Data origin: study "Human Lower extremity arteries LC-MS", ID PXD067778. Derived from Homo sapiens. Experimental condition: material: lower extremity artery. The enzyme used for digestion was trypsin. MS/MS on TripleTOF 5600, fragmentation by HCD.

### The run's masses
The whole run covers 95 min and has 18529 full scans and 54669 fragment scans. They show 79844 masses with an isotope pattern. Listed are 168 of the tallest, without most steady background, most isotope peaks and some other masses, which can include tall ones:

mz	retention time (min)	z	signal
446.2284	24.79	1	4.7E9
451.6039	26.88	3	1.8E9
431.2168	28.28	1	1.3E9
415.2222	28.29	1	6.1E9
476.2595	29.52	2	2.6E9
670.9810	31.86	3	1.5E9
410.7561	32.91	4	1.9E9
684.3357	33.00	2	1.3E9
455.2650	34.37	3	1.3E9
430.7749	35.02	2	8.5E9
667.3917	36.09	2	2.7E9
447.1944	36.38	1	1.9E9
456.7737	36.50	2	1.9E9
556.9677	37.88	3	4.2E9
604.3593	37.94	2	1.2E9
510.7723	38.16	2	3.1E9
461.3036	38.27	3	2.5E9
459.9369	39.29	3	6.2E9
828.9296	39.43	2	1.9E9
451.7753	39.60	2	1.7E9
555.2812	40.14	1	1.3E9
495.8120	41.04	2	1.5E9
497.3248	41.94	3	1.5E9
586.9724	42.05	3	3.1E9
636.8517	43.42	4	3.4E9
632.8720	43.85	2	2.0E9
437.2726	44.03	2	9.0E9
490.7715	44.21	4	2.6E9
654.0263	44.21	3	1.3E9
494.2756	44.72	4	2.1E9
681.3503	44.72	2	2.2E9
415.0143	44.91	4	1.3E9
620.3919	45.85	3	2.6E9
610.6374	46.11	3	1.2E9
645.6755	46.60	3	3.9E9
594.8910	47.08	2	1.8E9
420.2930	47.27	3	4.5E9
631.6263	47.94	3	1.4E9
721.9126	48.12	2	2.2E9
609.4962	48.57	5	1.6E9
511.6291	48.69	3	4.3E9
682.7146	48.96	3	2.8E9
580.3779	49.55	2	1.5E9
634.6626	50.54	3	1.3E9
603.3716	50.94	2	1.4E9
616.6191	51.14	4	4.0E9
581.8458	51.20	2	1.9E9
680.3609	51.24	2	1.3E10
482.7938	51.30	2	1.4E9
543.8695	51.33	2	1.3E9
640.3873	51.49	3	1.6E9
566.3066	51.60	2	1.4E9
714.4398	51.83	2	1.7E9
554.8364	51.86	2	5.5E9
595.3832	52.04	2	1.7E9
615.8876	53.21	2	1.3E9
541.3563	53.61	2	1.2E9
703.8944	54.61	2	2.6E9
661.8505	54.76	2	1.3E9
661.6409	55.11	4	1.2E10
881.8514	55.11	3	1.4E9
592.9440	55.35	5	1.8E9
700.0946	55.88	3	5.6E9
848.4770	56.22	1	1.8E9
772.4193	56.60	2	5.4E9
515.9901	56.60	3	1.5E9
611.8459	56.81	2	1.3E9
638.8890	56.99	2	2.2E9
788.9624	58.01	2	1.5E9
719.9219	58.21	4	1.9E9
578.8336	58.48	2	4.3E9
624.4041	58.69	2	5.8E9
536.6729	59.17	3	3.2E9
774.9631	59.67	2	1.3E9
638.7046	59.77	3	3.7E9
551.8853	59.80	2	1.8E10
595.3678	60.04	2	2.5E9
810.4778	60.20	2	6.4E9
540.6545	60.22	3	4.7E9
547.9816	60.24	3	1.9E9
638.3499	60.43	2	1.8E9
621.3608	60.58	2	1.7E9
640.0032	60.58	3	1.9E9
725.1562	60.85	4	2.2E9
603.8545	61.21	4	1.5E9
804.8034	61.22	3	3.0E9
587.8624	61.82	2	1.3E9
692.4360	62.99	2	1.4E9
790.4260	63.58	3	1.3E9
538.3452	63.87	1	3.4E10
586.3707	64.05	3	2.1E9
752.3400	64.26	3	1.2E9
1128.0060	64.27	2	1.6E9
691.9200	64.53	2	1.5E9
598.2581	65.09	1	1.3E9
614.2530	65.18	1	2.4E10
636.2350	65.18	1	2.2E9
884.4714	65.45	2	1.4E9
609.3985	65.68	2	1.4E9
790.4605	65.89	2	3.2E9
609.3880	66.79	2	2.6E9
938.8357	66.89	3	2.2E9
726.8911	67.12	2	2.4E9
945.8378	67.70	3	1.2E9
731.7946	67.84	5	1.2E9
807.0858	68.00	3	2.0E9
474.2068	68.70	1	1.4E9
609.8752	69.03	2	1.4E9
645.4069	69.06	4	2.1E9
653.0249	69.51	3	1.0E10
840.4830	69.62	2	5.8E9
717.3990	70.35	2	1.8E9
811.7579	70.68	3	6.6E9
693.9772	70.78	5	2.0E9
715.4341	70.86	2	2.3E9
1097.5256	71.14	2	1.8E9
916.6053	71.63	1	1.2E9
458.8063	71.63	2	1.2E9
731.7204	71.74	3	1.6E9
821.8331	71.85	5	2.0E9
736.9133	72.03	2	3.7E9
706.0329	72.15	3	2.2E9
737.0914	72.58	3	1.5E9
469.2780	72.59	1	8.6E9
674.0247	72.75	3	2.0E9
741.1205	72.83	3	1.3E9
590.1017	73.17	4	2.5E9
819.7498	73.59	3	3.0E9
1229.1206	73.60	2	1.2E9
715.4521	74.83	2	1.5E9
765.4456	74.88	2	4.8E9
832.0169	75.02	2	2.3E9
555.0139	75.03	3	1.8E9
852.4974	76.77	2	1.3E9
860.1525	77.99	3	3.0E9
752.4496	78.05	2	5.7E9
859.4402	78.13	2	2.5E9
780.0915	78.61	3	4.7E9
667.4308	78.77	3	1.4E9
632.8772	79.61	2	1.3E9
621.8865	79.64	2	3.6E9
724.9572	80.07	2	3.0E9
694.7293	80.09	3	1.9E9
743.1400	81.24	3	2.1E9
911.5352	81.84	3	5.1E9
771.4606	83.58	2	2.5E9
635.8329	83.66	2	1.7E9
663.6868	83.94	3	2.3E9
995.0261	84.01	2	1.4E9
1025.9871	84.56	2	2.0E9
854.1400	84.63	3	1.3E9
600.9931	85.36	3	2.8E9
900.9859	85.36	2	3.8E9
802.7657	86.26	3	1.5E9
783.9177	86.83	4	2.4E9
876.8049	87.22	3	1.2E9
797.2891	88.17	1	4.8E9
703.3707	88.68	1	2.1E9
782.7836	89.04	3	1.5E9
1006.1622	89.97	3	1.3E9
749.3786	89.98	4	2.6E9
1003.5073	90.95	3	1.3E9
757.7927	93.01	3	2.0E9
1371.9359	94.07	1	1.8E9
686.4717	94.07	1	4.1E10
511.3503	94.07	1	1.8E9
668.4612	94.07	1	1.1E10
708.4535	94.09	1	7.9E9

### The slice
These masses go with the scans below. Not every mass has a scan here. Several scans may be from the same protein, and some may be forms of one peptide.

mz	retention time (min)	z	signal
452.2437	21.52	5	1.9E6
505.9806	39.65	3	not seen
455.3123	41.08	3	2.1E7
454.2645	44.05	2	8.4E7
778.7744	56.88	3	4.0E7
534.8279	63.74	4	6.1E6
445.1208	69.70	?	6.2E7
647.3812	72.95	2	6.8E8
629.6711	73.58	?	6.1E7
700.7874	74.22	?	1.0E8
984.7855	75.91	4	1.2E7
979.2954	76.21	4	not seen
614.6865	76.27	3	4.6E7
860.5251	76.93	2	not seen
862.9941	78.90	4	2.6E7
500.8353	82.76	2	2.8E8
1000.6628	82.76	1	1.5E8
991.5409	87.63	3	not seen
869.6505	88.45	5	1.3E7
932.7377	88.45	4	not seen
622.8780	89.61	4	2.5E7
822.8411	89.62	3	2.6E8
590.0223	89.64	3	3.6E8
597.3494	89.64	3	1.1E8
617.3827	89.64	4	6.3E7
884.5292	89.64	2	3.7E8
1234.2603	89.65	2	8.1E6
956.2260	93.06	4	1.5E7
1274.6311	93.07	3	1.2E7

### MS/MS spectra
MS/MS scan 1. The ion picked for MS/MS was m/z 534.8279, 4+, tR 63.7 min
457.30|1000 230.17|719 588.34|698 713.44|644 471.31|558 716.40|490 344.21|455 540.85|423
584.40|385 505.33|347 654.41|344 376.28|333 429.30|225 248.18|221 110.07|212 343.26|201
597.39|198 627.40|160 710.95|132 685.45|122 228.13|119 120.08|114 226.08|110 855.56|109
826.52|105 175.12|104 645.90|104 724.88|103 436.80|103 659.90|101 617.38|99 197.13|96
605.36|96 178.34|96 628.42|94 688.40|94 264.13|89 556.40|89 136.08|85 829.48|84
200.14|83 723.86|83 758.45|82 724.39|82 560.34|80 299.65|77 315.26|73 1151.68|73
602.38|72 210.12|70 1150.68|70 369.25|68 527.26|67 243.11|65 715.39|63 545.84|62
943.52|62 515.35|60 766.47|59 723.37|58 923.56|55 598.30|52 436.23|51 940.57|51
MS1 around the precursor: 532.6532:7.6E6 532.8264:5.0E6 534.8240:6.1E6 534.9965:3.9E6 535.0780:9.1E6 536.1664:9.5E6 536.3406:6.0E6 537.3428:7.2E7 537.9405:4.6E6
Candidate peptides:
1) [TMT6plex]-NLMQLNLAHNILRK[TMT6plex]	0.99
From: Prolargin (PRELP, P51888)
Labelled peaks: immonium H 110.07, internal-LN-CO 200.14, internal-LN 228.13, tag ion 230.17, b1 344.21, y1 376.28, a2 429.30, internal-NLAH 436.23, y5^2 436.80, b2 457.30, y6^2 505.33, y2-NH3 515.35, y7^2 540.85, a3 560.34, b3 588.34, y8^2 597.39, y9-NH3^2 645.90, y9^2 654.41, a4 688.40, y10^2 710.95, b4 716.40, y11-NH3^2 766.47, b5 829.48, b6 943.52

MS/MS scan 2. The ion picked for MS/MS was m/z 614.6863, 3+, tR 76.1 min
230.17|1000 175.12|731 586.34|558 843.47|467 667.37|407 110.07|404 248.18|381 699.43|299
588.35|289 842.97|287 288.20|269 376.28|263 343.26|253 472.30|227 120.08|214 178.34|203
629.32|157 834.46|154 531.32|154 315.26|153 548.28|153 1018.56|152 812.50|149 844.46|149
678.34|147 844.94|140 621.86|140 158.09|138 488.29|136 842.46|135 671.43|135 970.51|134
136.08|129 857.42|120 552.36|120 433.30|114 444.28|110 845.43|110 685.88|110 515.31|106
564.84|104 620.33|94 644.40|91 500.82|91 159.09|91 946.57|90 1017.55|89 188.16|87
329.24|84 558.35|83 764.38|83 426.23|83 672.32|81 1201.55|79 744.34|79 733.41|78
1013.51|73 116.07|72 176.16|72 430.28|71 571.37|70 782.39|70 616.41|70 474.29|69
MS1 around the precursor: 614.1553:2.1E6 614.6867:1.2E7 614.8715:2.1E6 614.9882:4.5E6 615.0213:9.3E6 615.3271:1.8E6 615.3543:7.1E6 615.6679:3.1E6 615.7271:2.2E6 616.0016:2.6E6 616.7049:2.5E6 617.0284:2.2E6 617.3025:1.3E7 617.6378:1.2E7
Candidate peptides:
1) [TMT6plex]-LENLLLLDLQHNR + a sodium ion in place of a proton (+21.982 Da) (site open)	0.90
From: Prolargin (PRELP, P51888)
Labelled peaks: immonium H 110.07, y1-NH3 158.09, y1 175.12, tag ion 230.17, a1 315.26, b1 343.26, y3 426.23, b2 472.30, a3 558.35, b3 586.34, y5 667.37, a4 671.43, y11^2 685.88, b4 699.43, b5 812.50, b12^2 834.46, y8-NH3 1013.51

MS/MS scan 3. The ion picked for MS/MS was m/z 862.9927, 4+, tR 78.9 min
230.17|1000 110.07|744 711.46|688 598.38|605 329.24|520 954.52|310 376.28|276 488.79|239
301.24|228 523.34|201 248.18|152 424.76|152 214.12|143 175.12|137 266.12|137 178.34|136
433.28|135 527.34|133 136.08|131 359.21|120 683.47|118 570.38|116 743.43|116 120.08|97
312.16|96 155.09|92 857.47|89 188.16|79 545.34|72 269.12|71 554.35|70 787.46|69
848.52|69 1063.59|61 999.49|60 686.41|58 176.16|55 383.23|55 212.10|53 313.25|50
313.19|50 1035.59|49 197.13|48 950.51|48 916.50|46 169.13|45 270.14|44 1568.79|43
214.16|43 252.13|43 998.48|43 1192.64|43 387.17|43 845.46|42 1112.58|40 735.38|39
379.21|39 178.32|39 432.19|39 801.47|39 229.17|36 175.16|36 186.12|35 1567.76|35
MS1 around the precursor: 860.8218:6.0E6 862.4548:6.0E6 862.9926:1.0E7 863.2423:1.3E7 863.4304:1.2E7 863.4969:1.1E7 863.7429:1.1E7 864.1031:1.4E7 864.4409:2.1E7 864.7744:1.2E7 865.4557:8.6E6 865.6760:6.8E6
Candidate peptides:
1) [TMT6plex]-VPTAIHQLYLDSNK[TMT6plex]IETIPNGYFK[TMT6plex]	0.99
From: Prolargin (PRELP, P51888)
Labelled peaks: immonium H 110.07, immonium F 120.08, immonium Y 136.08, internal-PN 212.10, tag ion 230.17, internal-PTA-H2O 252.13, internal-HQ 266.12, internal-PNG 269.12, internal-PTA 270.14, a1 301.24, b1 329.24, y1 376.28, internal-IHQ 379.21, internal-PTAI 383.23, b6^2 424.76, internal-PNGY 432.19, b7^2 488.79, y2 523.34, b3 527.34, b8^2 545.34, a4 570.38, b4 598.38, a5 683.47, y3 686.41, b5 711.46, y4 743.43, b6 848.52, y5 857.47, y6 954.52

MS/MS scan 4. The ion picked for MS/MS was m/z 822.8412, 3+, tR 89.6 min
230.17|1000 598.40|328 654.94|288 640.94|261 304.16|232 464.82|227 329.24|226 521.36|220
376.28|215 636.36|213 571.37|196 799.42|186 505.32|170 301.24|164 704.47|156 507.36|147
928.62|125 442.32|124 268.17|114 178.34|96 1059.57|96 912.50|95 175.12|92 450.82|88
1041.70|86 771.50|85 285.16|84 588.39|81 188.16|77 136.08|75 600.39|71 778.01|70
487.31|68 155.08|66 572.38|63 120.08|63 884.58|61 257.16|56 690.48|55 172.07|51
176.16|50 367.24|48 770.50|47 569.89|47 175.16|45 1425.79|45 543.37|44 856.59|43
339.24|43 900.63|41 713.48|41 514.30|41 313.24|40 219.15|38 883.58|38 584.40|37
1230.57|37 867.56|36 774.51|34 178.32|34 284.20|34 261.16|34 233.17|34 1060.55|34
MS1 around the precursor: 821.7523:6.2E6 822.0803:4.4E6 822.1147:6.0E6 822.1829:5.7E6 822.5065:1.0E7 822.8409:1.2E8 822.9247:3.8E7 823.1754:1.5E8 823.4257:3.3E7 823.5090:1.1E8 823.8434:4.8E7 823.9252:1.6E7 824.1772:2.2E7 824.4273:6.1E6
Candidate peptides:
1) [TMT6plex]-VLEK[TMT6plex]LPGLVFLYMEK[TMT6plex]	0.99
From: Prolargin (PRELP, P51888)
Labelled peaks: immonium F 120.08, immonium Y 136.08, internal-PG 155.08, tag ion 230.17, internal-FL-CO 233.17, internal-FL 261.16, internal-LPG 268.17, a1 301.24, b1 329.24, internal-PGLV 367.24, y1 376.28, b2 442.32, b4^2 464.82, y2-H2O 487.31, y2 505.32, internal-PGLVF 514.30, b5^2 521.36, a3 543.37, b6^2 569.89, b3 571.37, b7^2 598.40, internal-LEK[TMT6plex] 600.39, y3 636.36, b8^2 654.94, b9^2 704.47, internal-LEK[TMT6plex]L 713.48, b10^2 778.01, y4 799.42, a4 900.63, y5 912.50, b4 928.62, b5 1041.70, y6 1059.57

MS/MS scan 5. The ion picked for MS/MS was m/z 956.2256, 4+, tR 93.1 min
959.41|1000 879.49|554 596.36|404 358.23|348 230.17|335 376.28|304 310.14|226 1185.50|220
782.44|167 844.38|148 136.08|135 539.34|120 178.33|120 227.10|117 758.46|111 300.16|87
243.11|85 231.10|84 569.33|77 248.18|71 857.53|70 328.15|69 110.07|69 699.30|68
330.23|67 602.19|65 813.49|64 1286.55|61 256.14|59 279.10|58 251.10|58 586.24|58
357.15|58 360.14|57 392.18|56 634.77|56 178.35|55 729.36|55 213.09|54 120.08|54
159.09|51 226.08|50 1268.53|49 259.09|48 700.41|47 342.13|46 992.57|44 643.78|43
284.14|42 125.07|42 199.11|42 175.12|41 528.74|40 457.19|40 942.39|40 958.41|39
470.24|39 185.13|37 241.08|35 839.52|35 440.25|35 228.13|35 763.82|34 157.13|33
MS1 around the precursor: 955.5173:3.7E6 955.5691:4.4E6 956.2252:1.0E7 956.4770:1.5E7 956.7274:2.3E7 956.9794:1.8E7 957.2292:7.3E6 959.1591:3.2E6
Candidate peptides:
1) [TMT6plex]-QPNC[Carbamidomethyl]DDPETEEAALVAIDYINQNLPWGYK[TMT6plex]	0.90
From: Alpha-2-HS-glycoprotein (AHSG, P02765)
Labelled peaks: immonium Y 136.08, internal-AL-CO 157.13, immonium W 159.09, internal-AL 185.13, internal-PE-CO 199.11, internal-DP 213.09, internal-PE 227.10, internal-IN 228.13, tag ion 230.17, internal-ET 231.10, internal-EE-H2O 241.08, internal-NQ 243.11, internal-DY-CO 251.10, internal-PW-CO 256.14, internal-EE 259.09, internal-DY 279.10, internal-PW 284.14, internal-AID 300.16, internal-PET-H2O 310.14, internal-PET 328.15, a1 330.23, internal-DPE 342.13, internal-NQN 357.15, b1 358.23, internal-ETE 360.14, y1 376.28, internal-IDY 392.18, y5^2 440.25, internal-PETE 457.19, internal-INQN 470.24, y2 539.34, b3 569.33, internal-PETEE 586.24, y3 596.36, internal-PNC[Carbamidomethyl]DD 602.19, b4 729.36, y4 782.44, b5 844.38, y5 879.49, b6 959.41, y6 992.57, b8 1185.50, b9-H2O 1268.53, b9 1286.55

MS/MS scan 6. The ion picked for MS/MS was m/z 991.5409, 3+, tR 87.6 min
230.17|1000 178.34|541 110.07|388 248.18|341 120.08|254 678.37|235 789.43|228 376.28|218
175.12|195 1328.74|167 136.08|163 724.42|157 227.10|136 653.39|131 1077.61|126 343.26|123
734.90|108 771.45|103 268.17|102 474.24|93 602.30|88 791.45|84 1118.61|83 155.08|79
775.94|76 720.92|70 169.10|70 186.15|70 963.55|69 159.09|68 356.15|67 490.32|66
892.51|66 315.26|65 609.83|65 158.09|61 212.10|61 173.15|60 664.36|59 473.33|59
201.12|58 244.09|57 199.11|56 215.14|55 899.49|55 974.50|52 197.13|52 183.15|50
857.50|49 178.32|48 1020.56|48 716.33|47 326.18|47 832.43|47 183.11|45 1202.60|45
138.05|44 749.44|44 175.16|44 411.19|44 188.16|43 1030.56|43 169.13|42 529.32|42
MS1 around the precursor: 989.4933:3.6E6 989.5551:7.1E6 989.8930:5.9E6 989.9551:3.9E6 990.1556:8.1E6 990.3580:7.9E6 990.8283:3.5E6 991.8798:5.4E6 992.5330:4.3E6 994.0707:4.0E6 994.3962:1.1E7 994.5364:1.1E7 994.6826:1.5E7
Candidate peptides:
1) [TMT6plex]-LFYAPAAGGPEELVPIPGNTNYAILR	0.90
From: Collagen alpha-1(XII) chain (COL12A1, Q99715)
Labelled peaks: immonium F 120.08, immonium Y 136.08, y1-NH3 158.09, y1 175.12, internal-GGP 212.10, tag ion 230.17, internal-IPG 268.17, a1 315.26, b1 343.26, internal-PEE 356.15, y8-NH3^2 474.24, b2 490.32, b3 653.39, b4 724.42, y6 749.44, b6 892.51, b7 963.55, b8 1020.56, b9 1077.61, y10 1118.61, y12 1328.74

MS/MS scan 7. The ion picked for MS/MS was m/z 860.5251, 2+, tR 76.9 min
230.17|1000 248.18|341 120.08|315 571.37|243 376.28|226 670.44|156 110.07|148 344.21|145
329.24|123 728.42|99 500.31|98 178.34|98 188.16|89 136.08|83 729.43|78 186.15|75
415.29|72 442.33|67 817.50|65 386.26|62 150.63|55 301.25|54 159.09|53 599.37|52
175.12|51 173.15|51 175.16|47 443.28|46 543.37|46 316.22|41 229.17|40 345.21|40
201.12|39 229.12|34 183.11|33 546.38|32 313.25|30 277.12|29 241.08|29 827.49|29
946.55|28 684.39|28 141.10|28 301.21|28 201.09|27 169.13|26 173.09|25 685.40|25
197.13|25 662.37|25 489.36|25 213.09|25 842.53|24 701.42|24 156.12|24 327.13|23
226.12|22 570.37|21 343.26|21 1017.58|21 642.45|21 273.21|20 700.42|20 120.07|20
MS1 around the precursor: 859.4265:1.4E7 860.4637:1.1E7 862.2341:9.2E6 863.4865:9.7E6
Candidate peptides:
1) [TMT6plex]-NVGVEVFSLGIK[TMT6plex]	0.99
From: Collagen alpha-1(XII) chain (COL12A1, Q99715)
Labelled peaks: immonium F 120.08, tag ion 230.17, a1 316.22, b1 344.21, y1 376.28, a2 415.29, b2 443.28, y2 489.36, b3 500.31, y3 546.38, b4 599.37, a5 700.42, b5 728.42, b6 827.49

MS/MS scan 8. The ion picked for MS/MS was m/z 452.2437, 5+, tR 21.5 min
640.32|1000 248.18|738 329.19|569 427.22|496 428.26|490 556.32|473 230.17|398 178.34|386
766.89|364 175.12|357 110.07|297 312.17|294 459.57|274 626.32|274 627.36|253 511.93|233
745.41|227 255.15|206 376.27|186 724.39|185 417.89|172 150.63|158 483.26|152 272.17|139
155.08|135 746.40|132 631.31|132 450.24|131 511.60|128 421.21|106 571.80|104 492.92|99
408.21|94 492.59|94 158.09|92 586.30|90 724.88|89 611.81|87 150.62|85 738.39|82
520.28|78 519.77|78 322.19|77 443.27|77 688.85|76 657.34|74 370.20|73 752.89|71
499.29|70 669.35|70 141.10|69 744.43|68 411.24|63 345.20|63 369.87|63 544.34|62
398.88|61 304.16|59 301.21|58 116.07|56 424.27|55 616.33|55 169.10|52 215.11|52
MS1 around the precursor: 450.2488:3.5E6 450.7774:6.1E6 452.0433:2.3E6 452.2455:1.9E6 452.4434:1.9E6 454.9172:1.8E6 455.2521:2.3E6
Candidate peptides: not identified

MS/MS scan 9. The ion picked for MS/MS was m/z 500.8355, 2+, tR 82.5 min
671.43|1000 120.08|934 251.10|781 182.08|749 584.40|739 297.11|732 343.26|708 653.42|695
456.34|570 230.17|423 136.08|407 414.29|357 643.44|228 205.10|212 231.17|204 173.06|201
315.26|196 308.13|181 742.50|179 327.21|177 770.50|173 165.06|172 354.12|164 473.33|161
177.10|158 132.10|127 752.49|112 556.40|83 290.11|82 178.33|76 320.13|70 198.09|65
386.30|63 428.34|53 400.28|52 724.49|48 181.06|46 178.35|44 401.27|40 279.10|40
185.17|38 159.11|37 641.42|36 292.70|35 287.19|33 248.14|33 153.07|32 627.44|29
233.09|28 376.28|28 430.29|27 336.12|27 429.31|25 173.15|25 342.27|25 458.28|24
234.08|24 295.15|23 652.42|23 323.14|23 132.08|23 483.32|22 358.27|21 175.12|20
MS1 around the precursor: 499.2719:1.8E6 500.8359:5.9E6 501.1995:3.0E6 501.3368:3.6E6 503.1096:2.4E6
Candidate peptides:
1) [TMT6plex]-LLQSVVI	0.99
From: Prolargin (PRELP, P51888)
Labelled peaks: y1 132.10, tag ion 230.17, y2 231.17, a1 315.26, b1 343.26, a2 428.34, b2 456.34, a3 556.40, b3 584.40, a4 643.44, b4-H2O 653.42, b4 671.43, a5 742.50, b5-H2O 752.49, b5 770.50

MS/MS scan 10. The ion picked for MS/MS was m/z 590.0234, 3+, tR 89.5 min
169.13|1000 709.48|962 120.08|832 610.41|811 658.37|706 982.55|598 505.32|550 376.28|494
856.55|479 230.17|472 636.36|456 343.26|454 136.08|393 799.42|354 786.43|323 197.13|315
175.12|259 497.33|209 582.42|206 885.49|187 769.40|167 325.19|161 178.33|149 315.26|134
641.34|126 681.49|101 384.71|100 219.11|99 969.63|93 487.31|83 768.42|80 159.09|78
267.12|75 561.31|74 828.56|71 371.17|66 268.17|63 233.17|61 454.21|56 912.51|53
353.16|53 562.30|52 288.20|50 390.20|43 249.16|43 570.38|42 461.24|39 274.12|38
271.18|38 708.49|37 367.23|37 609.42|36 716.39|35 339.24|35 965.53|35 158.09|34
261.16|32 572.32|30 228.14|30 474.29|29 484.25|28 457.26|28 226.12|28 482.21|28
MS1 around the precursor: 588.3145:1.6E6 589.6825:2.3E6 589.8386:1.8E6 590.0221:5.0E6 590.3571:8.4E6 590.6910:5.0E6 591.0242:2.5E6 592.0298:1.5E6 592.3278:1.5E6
Compared with scan 4, this peptide measures about 698.45 Da lighter. Recurring here: scan 4's y1, y2, y3, y4 and y5. Moved by the same mass: scan 4's b5 to 343.26 (b1 here).
Candidate peptides:
1) [TMT6plex]-LPGLVFLYMEK[TMT6plex]	0.99
From: Prolargin (PRELP, P51888)
Labelled peaks: immonium F 120.08, immonium Y 136.08, tag ion 230.17, internal-FL-CO 233.17, internal-FL 261.16, internal-PGL 268.17, a1 315.26, b1 343.26, internal-PGLV 367.23, y1 376.28, y2-H2O 487.31, b3 497.33, y2 505.32, a4 582.42, b4 610.41, y3 636.36, a5 681.49, b5 709.48, y4 799.42, a6 828.56, b6 856.55, y5 912.51, b7 969.63

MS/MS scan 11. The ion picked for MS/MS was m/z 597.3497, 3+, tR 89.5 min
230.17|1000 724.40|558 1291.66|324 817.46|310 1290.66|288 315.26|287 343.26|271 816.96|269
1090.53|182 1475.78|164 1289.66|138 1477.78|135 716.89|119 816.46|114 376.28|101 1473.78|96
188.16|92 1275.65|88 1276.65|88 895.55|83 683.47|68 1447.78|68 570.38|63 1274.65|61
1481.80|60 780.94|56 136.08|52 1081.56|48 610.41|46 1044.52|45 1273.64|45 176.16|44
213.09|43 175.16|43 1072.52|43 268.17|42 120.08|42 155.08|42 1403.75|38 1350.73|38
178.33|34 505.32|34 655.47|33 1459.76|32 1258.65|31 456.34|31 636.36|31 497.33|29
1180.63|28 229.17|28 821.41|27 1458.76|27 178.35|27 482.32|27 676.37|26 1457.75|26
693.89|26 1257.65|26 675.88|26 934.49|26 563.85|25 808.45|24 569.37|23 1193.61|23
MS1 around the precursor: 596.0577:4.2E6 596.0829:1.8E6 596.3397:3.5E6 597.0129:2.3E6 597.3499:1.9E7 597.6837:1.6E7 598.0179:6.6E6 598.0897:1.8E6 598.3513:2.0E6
Candidate peptides: no peptide assigned

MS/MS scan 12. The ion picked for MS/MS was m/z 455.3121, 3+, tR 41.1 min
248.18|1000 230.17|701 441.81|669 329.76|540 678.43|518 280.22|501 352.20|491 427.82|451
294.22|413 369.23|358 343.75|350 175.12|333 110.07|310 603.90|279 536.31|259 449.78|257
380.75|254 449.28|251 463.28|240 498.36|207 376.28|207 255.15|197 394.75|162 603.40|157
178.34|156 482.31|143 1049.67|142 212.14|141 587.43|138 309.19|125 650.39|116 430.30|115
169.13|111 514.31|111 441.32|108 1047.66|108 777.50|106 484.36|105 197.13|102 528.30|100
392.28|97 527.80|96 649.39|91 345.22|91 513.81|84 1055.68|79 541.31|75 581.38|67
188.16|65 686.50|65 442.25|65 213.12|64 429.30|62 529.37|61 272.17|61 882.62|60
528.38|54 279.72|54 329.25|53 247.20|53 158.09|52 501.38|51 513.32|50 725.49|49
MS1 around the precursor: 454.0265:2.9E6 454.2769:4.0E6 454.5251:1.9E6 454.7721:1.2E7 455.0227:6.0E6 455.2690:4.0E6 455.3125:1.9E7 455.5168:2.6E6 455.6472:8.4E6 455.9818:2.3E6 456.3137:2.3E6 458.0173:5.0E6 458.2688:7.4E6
Candidate peptides:
1) [TMT6plex]-K[TMT6plex]VPVIPPR	0.99
From: Prolargin (PRELP, P51888)
Labelled peaks: y1-NH3 158.09, y1 175.12, tag ion 230.17, y2-NH3 255.15, y2 272.17, b1^2 294.22, b2^2 343.75, y3-NH3 352.20, y3 369.23, b3^2 392.28, b4^2 441.81, y4 482.31, b5^2 498.36, y5 581.38, b1 587.43, y6 678.43, b2 686.50, y7 777.50, b4 882.62

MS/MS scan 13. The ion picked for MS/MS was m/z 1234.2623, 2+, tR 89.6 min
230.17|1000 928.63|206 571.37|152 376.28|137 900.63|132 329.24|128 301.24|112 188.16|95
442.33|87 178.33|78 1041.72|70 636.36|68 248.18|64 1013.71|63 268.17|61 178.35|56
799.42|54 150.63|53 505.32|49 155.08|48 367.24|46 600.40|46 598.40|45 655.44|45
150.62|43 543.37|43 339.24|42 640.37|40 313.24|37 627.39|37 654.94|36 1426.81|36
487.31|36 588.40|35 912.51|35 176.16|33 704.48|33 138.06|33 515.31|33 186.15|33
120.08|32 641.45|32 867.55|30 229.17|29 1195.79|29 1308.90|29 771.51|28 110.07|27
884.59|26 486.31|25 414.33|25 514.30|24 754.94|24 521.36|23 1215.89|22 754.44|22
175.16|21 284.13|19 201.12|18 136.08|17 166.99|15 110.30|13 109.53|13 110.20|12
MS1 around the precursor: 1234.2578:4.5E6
Candidate peptides:
1) [TMT6plex]-VLEK[TMT6plex]LPGLVFLYMEK[TMT6plex] selected as M+1	0.99
From: Prolargin (PRELP, P51888)
Labelled peaks: immonium F 120.08, immonium Y 136.08, tag ion 230.17, internal-LPG 268.17, a1 301.24, b1 329.24, internal-PGLV 367.24, y1 376.28, a2 414.33, b2 442.33, y2-H2O 487.31, y2 505.32, internal-PGLVF 514.30, internal-PGLVF isotope 515.31, a3 543.37, b3 571.37, b7^2 598.40, internal-LEK[TMT6plex] 600.40, internal-PGLVFL 627.39, y3 636.36, b8^2 654.94, b8^2 isotope 655.44, b9^2 704.48, y4 799.42, a4 900.63, y5 912.51, b4 928.63, a5 1013.71, b5 1041.72, b7 1195.79

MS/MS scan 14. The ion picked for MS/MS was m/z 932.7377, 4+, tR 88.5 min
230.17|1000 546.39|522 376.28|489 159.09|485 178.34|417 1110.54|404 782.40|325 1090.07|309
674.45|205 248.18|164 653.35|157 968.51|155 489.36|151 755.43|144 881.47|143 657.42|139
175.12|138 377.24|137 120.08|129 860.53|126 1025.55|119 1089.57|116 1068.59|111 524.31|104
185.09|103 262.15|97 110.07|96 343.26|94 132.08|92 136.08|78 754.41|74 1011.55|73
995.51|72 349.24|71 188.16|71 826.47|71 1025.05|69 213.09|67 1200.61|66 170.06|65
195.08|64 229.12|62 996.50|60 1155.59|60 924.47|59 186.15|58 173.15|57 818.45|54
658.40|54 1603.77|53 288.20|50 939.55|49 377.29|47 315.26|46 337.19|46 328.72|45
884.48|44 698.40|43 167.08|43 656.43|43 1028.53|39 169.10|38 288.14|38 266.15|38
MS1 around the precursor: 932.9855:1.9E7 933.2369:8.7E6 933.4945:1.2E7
Candidate peptides:
1) [TMT6plex]-FFEEVNDPAK[TMT6plex]NDALEMVEETTWQGLK[TMT6plex]	0.99
From: Very long-chain specific acyl-CoA dehydrogenase, mitochondrial (ACADVL, P49748)
Labelled peaks: immonium F 120.08, immonium W 159.09, internal-PA 169.10, internal-DP-CO 185.09, internal-DP 213.09, internal-EV 229.12, tag ion 230.17, internal-TW 288.14, a1 349.24, y1 376.28, b1 377.24, y2 489.36, b2 524.31, y3 546.39, b3 653.35, y4-NH3 657.42, y4 674.45, a4 754.41, internal-PAK[TMT6plex]ND 755.43, b4 782.40, b10^2 818.45, internal-PAK[TMT6plex]NDA 826.47, y5 860.53, b5 881.47, b12-NH3^2 924.47, b13^2 968.51, b6 995.51, b14^2 1025.05, b14^2 isotope 1025.55, b15^2 1089.57, b7 1110.54

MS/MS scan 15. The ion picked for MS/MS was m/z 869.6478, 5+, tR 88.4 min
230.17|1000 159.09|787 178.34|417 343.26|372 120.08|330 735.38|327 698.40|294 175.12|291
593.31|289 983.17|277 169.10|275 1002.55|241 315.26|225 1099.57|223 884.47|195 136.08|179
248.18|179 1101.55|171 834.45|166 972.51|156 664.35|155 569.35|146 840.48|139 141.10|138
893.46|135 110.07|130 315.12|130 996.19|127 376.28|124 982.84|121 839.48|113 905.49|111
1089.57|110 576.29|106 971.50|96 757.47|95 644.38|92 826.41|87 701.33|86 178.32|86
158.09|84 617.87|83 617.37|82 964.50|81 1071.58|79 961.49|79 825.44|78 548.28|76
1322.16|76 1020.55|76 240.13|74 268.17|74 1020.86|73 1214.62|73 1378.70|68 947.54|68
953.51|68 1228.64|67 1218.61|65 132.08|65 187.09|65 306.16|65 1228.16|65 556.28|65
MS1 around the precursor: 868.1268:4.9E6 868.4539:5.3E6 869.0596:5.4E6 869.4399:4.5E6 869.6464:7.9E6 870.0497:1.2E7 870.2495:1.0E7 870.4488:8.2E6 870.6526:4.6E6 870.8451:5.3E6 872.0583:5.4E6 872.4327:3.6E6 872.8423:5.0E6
Candidate peptides:
1) [TMT6plex]-LPEEWSQWLGGSSWPGYVRPLPPAAIESPAVAAPAYSR + a sodium ion in place of a proton (+21.982 Da) (site open)	0.40
From: Heat shock protein beta-1 (HSPB1, P04792), if the peptide is right
Labelled peaks: immonium Y 136.08, internal-PA-CO 141.10, y1-NH3 158.09, immonium W 159.09, internal-PA 169.10, y1 175.12, tag ion 230.17, internal-PAA 240.13, internal-PAV 268.17, a1 315.26, b1 343.26, b3 569.35, y5-NH3 576.29, y5 593.31, y6 664.35, b4 698.40, y7 735.38, y8 834.45, b5 884.47, y18-NH3^2 893.46, y9 905.49, b6-H2O 953.51, b6 971.50, y29^3 982.84, y29^3 isotope 983.17, y10 1002.55, y30^3 1020.55, y11-H2O 1071.58, y11 1089.57, b7 1099.57, b19-NH3^2 1214.62, y24-NH3^2 1228.16

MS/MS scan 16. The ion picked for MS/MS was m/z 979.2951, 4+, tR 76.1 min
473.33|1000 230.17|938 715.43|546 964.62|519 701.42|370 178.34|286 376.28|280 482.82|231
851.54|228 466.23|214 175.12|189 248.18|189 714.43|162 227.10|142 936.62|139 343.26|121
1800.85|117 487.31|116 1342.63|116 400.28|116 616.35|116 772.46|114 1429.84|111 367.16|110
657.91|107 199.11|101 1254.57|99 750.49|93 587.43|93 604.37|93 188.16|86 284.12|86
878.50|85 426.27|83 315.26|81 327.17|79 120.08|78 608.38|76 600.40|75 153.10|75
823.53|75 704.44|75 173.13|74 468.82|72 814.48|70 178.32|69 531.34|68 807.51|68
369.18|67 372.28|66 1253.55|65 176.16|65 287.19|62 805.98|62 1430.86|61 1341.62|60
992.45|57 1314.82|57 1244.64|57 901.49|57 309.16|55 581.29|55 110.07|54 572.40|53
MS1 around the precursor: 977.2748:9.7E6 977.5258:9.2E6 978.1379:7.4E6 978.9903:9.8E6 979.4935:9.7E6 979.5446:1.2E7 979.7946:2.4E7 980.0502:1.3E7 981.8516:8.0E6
Candidate peptides:
1) [TMT6plex]-K[TMT6plex]YTLPPGVDPTQVSSSLSPEGTLTVEAPMPK[TMT6plex]	0.99
From: Heat shock protein beta-1 (HSPB1, P04792)
Labelled peaks: internal-PT 199.11, internal-PE 227.10, tag ion 230.17, internal-PEG 284.12, internal-PTQ-H2O 309.16, internal-PTQ 327.17, internal-PGVD 369.18, y1 376.28, b3^2 426.27, internal-PPGVD 466.23, y2 473.33, b4^2 482.82, b5^2 531.34, b1 587.43, y3 604.37, b7^2 608.38, b8^2 657.91, y4 701.42, b9^2 715.43, b2 750.49, y5 772.46, b11^2 814.48, b3 851.54, b12^2 878.50, y6 901.49, a4 936.62, b4 964.62, b8 1314.82, b9 1429.84

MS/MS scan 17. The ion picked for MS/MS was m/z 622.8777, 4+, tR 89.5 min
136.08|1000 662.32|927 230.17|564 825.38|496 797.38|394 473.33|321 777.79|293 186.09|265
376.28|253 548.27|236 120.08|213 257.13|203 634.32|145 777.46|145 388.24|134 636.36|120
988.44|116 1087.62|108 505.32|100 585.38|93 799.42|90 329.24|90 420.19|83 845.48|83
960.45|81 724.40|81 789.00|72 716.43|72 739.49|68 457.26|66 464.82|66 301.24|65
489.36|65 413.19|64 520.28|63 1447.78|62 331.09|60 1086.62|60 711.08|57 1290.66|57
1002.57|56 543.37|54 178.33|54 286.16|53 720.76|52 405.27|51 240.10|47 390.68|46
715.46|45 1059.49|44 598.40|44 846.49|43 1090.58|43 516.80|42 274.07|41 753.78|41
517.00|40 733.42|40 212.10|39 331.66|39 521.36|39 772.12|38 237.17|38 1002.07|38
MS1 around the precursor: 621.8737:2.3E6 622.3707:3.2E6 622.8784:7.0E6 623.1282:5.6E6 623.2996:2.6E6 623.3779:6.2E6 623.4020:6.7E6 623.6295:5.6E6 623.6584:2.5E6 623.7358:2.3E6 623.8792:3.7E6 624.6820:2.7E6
Candidate peptides: not identified

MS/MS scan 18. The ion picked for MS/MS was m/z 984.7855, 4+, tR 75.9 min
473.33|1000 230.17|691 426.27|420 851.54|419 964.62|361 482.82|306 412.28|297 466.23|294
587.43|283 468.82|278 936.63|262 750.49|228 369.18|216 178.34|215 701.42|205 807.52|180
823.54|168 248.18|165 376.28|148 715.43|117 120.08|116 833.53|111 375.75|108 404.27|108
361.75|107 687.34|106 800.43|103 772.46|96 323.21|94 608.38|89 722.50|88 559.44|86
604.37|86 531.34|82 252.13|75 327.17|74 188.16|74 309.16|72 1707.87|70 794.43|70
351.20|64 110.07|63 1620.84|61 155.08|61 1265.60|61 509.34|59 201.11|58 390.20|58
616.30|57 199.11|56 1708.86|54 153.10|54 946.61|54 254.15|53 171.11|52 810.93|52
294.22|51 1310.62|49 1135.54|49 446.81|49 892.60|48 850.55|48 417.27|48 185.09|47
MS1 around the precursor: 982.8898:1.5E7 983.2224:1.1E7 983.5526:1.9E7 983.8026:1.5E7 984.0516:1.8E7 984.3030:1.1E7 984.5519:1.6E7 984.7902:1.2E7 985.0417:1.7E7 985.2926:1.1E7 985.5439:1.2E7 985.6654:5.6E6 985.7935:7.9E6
Candidate peptides:
1) [TMT6plex]-K[TMT6plex]YTLPPGVDPTQVSSSLSPEGTLTVEAPMPK[TMT6plex] with a sodium ion in place of a proton (+21.982 Da); the site is not settled	0.40
From: Heat shock protein beta-1 (HSPB1, P04792), if the peptide is right
Labelled peaks: internal-PG 155.08, internal-PT-CO 171.11, internal-SP 185.09, internal-PT 199.11, tag ion 230.17, internal-PPG 252.13, internal-PGV 254.15, b1^2 294.22, internal-PTQ-H2O 309.16, internal-PTQ 327.17, internal-PPGV 351.20, internal-PGVD 369.18, b2^2 375.75, y1 376.28, b3-H2O^2 417.27, b3^2 426.27, internal-PPGVD 466.23, y2 473.33, b4^2 482.82, b5^2 531.34, a1 559.44, b1 587.43, y3 604.37, b7^2 608.38, y4 701.42, b9^2 715.43, a2 722.50, b2 750.49, y5 772.46, y13^2 810.93, a3 823.54, b3-H2O 833.53, b3 851.54, a4 936.63, b4-H2O 946.61, b4 964.62, y14 1707.87

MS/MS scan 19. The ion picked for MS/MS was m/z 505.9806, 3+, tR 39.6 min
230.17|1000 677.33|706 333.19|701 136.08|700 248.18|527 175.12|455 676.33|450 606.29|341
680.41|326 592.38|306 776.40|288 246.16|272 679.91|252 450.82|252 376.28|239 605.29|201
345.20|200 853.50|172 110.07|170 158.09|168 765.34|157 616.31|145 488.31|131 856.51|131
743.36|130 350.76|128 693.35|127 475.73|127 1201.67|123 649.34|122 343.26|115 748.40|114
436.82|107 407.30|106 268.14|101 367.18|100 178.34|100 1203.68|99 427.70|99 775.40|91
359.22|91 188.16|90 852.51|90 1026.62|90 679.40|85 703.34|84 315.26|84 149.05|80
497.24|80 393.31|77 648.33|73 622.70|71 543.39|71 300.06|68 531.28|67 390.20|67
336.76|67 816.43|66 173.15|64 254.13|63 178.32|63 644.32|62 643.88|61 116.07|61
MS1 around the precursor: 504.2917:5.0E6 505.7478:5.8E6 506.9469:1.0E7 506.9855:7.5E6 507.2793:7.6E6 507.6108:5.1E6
Candidate peptides:
1) [TMT6plex]-LK[TMT6plex]LSPADGTR	0.99
From: Collagen alpha-1(XII) chain (COL12A1, Q99715)
Labelled peaks: y1-NH3 158.09, y1 175.12, tag ion 230.17, a1 315.26, y3 333.19, b1 343.26, b2^2 350.76, b3^2 407.30, b4^2 450.82, b7^2 592.38, y6 616.31, y7 703.34, y8 816.43

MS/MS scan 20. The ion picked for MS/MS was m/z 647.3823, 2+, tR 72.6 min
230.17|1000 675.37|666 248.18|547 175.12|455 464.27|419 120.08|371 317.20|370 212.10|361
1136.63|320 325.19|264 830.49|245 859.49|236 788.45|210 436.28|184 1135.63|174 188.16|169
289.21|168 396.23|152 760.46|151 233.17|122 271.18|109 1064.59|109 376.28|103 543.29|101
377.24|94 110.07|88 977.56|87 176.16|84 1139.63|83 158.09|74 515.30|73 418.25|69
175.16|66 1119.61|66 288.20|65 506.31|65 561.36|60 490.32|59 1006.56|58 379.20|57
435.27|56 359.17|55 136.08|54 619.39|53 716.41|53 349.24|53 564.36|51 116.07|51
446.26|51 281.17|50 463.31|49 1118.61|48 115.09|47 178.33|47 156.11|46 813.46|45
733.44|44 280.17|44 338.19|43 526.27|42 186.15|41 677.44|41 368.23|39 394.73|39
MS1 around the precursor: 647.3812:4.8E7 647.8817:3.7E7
Candidate peptides:
1) [TMT6plex]-SFPNLAFIR	0.99
From: Prolargin (PRELP, P51888)
Labelled peaks: immonium F 120.08, y1-NH3 158.09, y1 175.12, internal-PN 212.10, tag ion 230.17, y2-NH3 271.18, y2 288.20, a1 289.21, b1 317.20, internal-PNL 325.19, internal-FPN 359.17, internal-PNLA 396.23, y3-NH3 418.25, y3 435.27, a2 436.28, b2-H2O 446.26, b2 464.27, y4 506.31, internal-PNLAF 543.29, y5 619.39, b4 675.37, y6-NH3 716.41, y6 733.44, a5 760.46, b5 788.45, y7-NH3 813.46, y7 830.49, b6 859.49, y8 977.56, b7 1006.56

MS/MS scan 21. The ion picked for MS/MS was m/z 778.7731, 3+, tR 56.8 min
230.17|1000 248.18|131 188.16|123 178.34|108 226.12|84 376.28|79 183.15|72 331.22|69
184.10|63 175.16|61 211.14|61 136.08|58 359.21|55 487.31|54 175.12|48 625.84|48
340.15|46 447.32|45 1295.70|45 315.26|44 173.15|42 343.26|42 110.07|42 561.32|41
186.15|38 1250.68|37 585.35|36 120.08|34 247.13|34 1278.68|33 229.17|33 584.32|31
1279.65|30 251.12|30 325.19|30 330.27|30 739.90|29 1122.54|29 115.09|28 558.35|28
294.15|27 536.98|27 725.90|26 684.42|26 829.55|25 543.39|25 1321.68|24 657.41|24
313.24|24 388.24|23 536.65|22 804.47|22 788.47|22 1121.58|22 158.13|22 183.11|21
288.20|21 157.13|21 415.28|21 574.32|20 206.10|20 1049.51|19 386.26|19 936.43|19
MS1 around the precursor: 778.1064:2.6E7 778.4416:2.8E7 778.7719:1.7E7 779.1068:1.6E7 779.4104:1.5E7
Candidate peptides:
1) [TMT6plex]-INNLTVSLEMEK[TMT6plex]ESLR	0.45
From: Multimerin-1 (MMRN1, Q13201), if the peptide is right
Labelled peaks: y1 175.12, tag ion 230.17, y2 288.20, a1 315.26, b1 343.26, y7^2 561.32, y8^2 625.84, b4 684.42, y10^2 725.90, y8 1250.68

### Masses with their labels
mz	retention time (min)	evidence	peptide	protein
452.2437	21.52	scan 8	unknown	-
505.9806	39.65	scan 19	[TMT6plex]-LK[TMT6plex]LSPADGTR	COL12A1
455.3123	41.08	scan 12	[TMT6plex]-K[TMT6plex]VPVIPPR	PRELP
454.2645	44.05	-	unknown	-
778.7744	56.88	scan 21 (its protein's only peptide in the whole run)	[TMT6plex]-INNLTVSLEMEK[TMT6plex]ESLR (only a guess)	MMRN1, if the peptide is right (rests on one peptide)
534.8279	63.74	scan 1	[TMT6plex]-NLMQLNLAHNILRK[TMT6plex]	PRELP
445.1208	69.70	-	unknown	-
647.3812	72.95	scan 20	[TMT6plex]-SFPNLAFIR	PRELP
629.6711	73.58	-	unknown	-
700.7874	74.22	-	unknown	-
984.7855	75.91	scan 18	[TMT6plex]-K[TMT6plex]YTLPPGVDPTQVSSSLSPEGTLTVEAPMPK[TMT6plex], carrying a sodium ion in place of a proton (+21.982 Da) at an undetermined site (only a guess)	HSPB1, if the peptide is right
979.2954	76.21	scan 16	[TMT6plex]-K[TMT6plex]YTLPPGVDPTQVSSSLSPEGTLTVEAPMPK[TMT6plex]	HSPB1
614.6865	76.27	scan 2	[TMT6plex]-LENLLLLDLQHNR plus a sodium ion in place of a proton (+21.982 Da), site not determined	PRELP
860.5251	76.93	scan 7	[TMT6plex]-NVGVEVFSLGIK[TMT6plex]	COL12A1
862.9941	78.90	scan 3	[TMT6plex]-VPTAIHQLYLDSNK[TMT6plex]IETIPNGYFK[TMT6plex]	PRELP
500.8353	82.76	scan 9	[TMT6plex]-LLQSVVI	PRELP
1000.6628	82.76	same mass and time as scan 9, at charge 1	[TMT6plex]-LLQSVVI	PRELP
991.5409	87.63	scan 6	[TMT6plex]-LFYAPAAGGPEELVPIPGNTNYAILR	COL12A1
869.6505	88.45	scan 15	[TMT6plex]-LPEEWSQWLGGSSWPGYVRPLPPAAIESPAVAAPAYSR with a sodium ion in place of a proton (+21.982 Da) (unlocalised) (only a guess)	HSPB1, if the peptide is right
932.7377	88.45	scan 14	[TMT6plex]-FFEEVNDPAK[TMT6plex]NDALEMVEETTWQGLK[TMT6plex]	ACADVL
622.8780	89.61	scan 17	unknown	-
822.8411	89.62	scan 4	[TMT6plex]-VLEK[TMT6plex]LPGLVFLYMEK[TMT6plex]	PRELP
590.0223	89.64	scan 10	[TMT6plex]-LPGLVFLYMEK[TMT6plex]	PRELP
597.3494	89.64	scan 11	unknown	-
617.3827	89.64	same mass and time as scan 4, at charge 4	[TMT6plex]-VLEK[TMT6plex]LPGLVFLYMEK[TMT6plex]	PRELP
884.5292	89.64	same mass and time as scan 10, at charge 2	[TMT6plex]-LPGLVFLYMEK[TMT6plex]	PRELP
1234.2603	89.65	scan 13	[TMT6plex]-VLEK[TMT6plex]LPGLVFLYMEK[TMT6plex] selected as M+1	PRELP
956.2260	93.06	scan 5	[TMT6plex]-QPNC[Carbamidomethyl]DDPETEEAALVAIDYINQNLPWGYK[TMT6plex]	AHSG
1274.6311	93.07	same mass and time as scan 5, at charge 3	[TMT6plex]-QPNC[Carbamidomethyl]DDPETEEAALVAIDYINQNLPWGYK[TMT6plex]	AHSG

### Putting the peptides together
- Scans 1, 2, 3, 4, 9, 10, 12, 13 and 20: 8 peptides of Prolargin (PRELP, P51888). These scans cover residues 96-103, 145-159, 194-206, 222-235, 240-272 and 376-382 of its 382 residues.
- Scans 6, 7 and 19: 3 peptides of Collagen alpha-1(XII) chain (COL12A1, Q99715). These scans cover residues 266-277, 1876-1901 and 2235-2244 of its 3063 residues.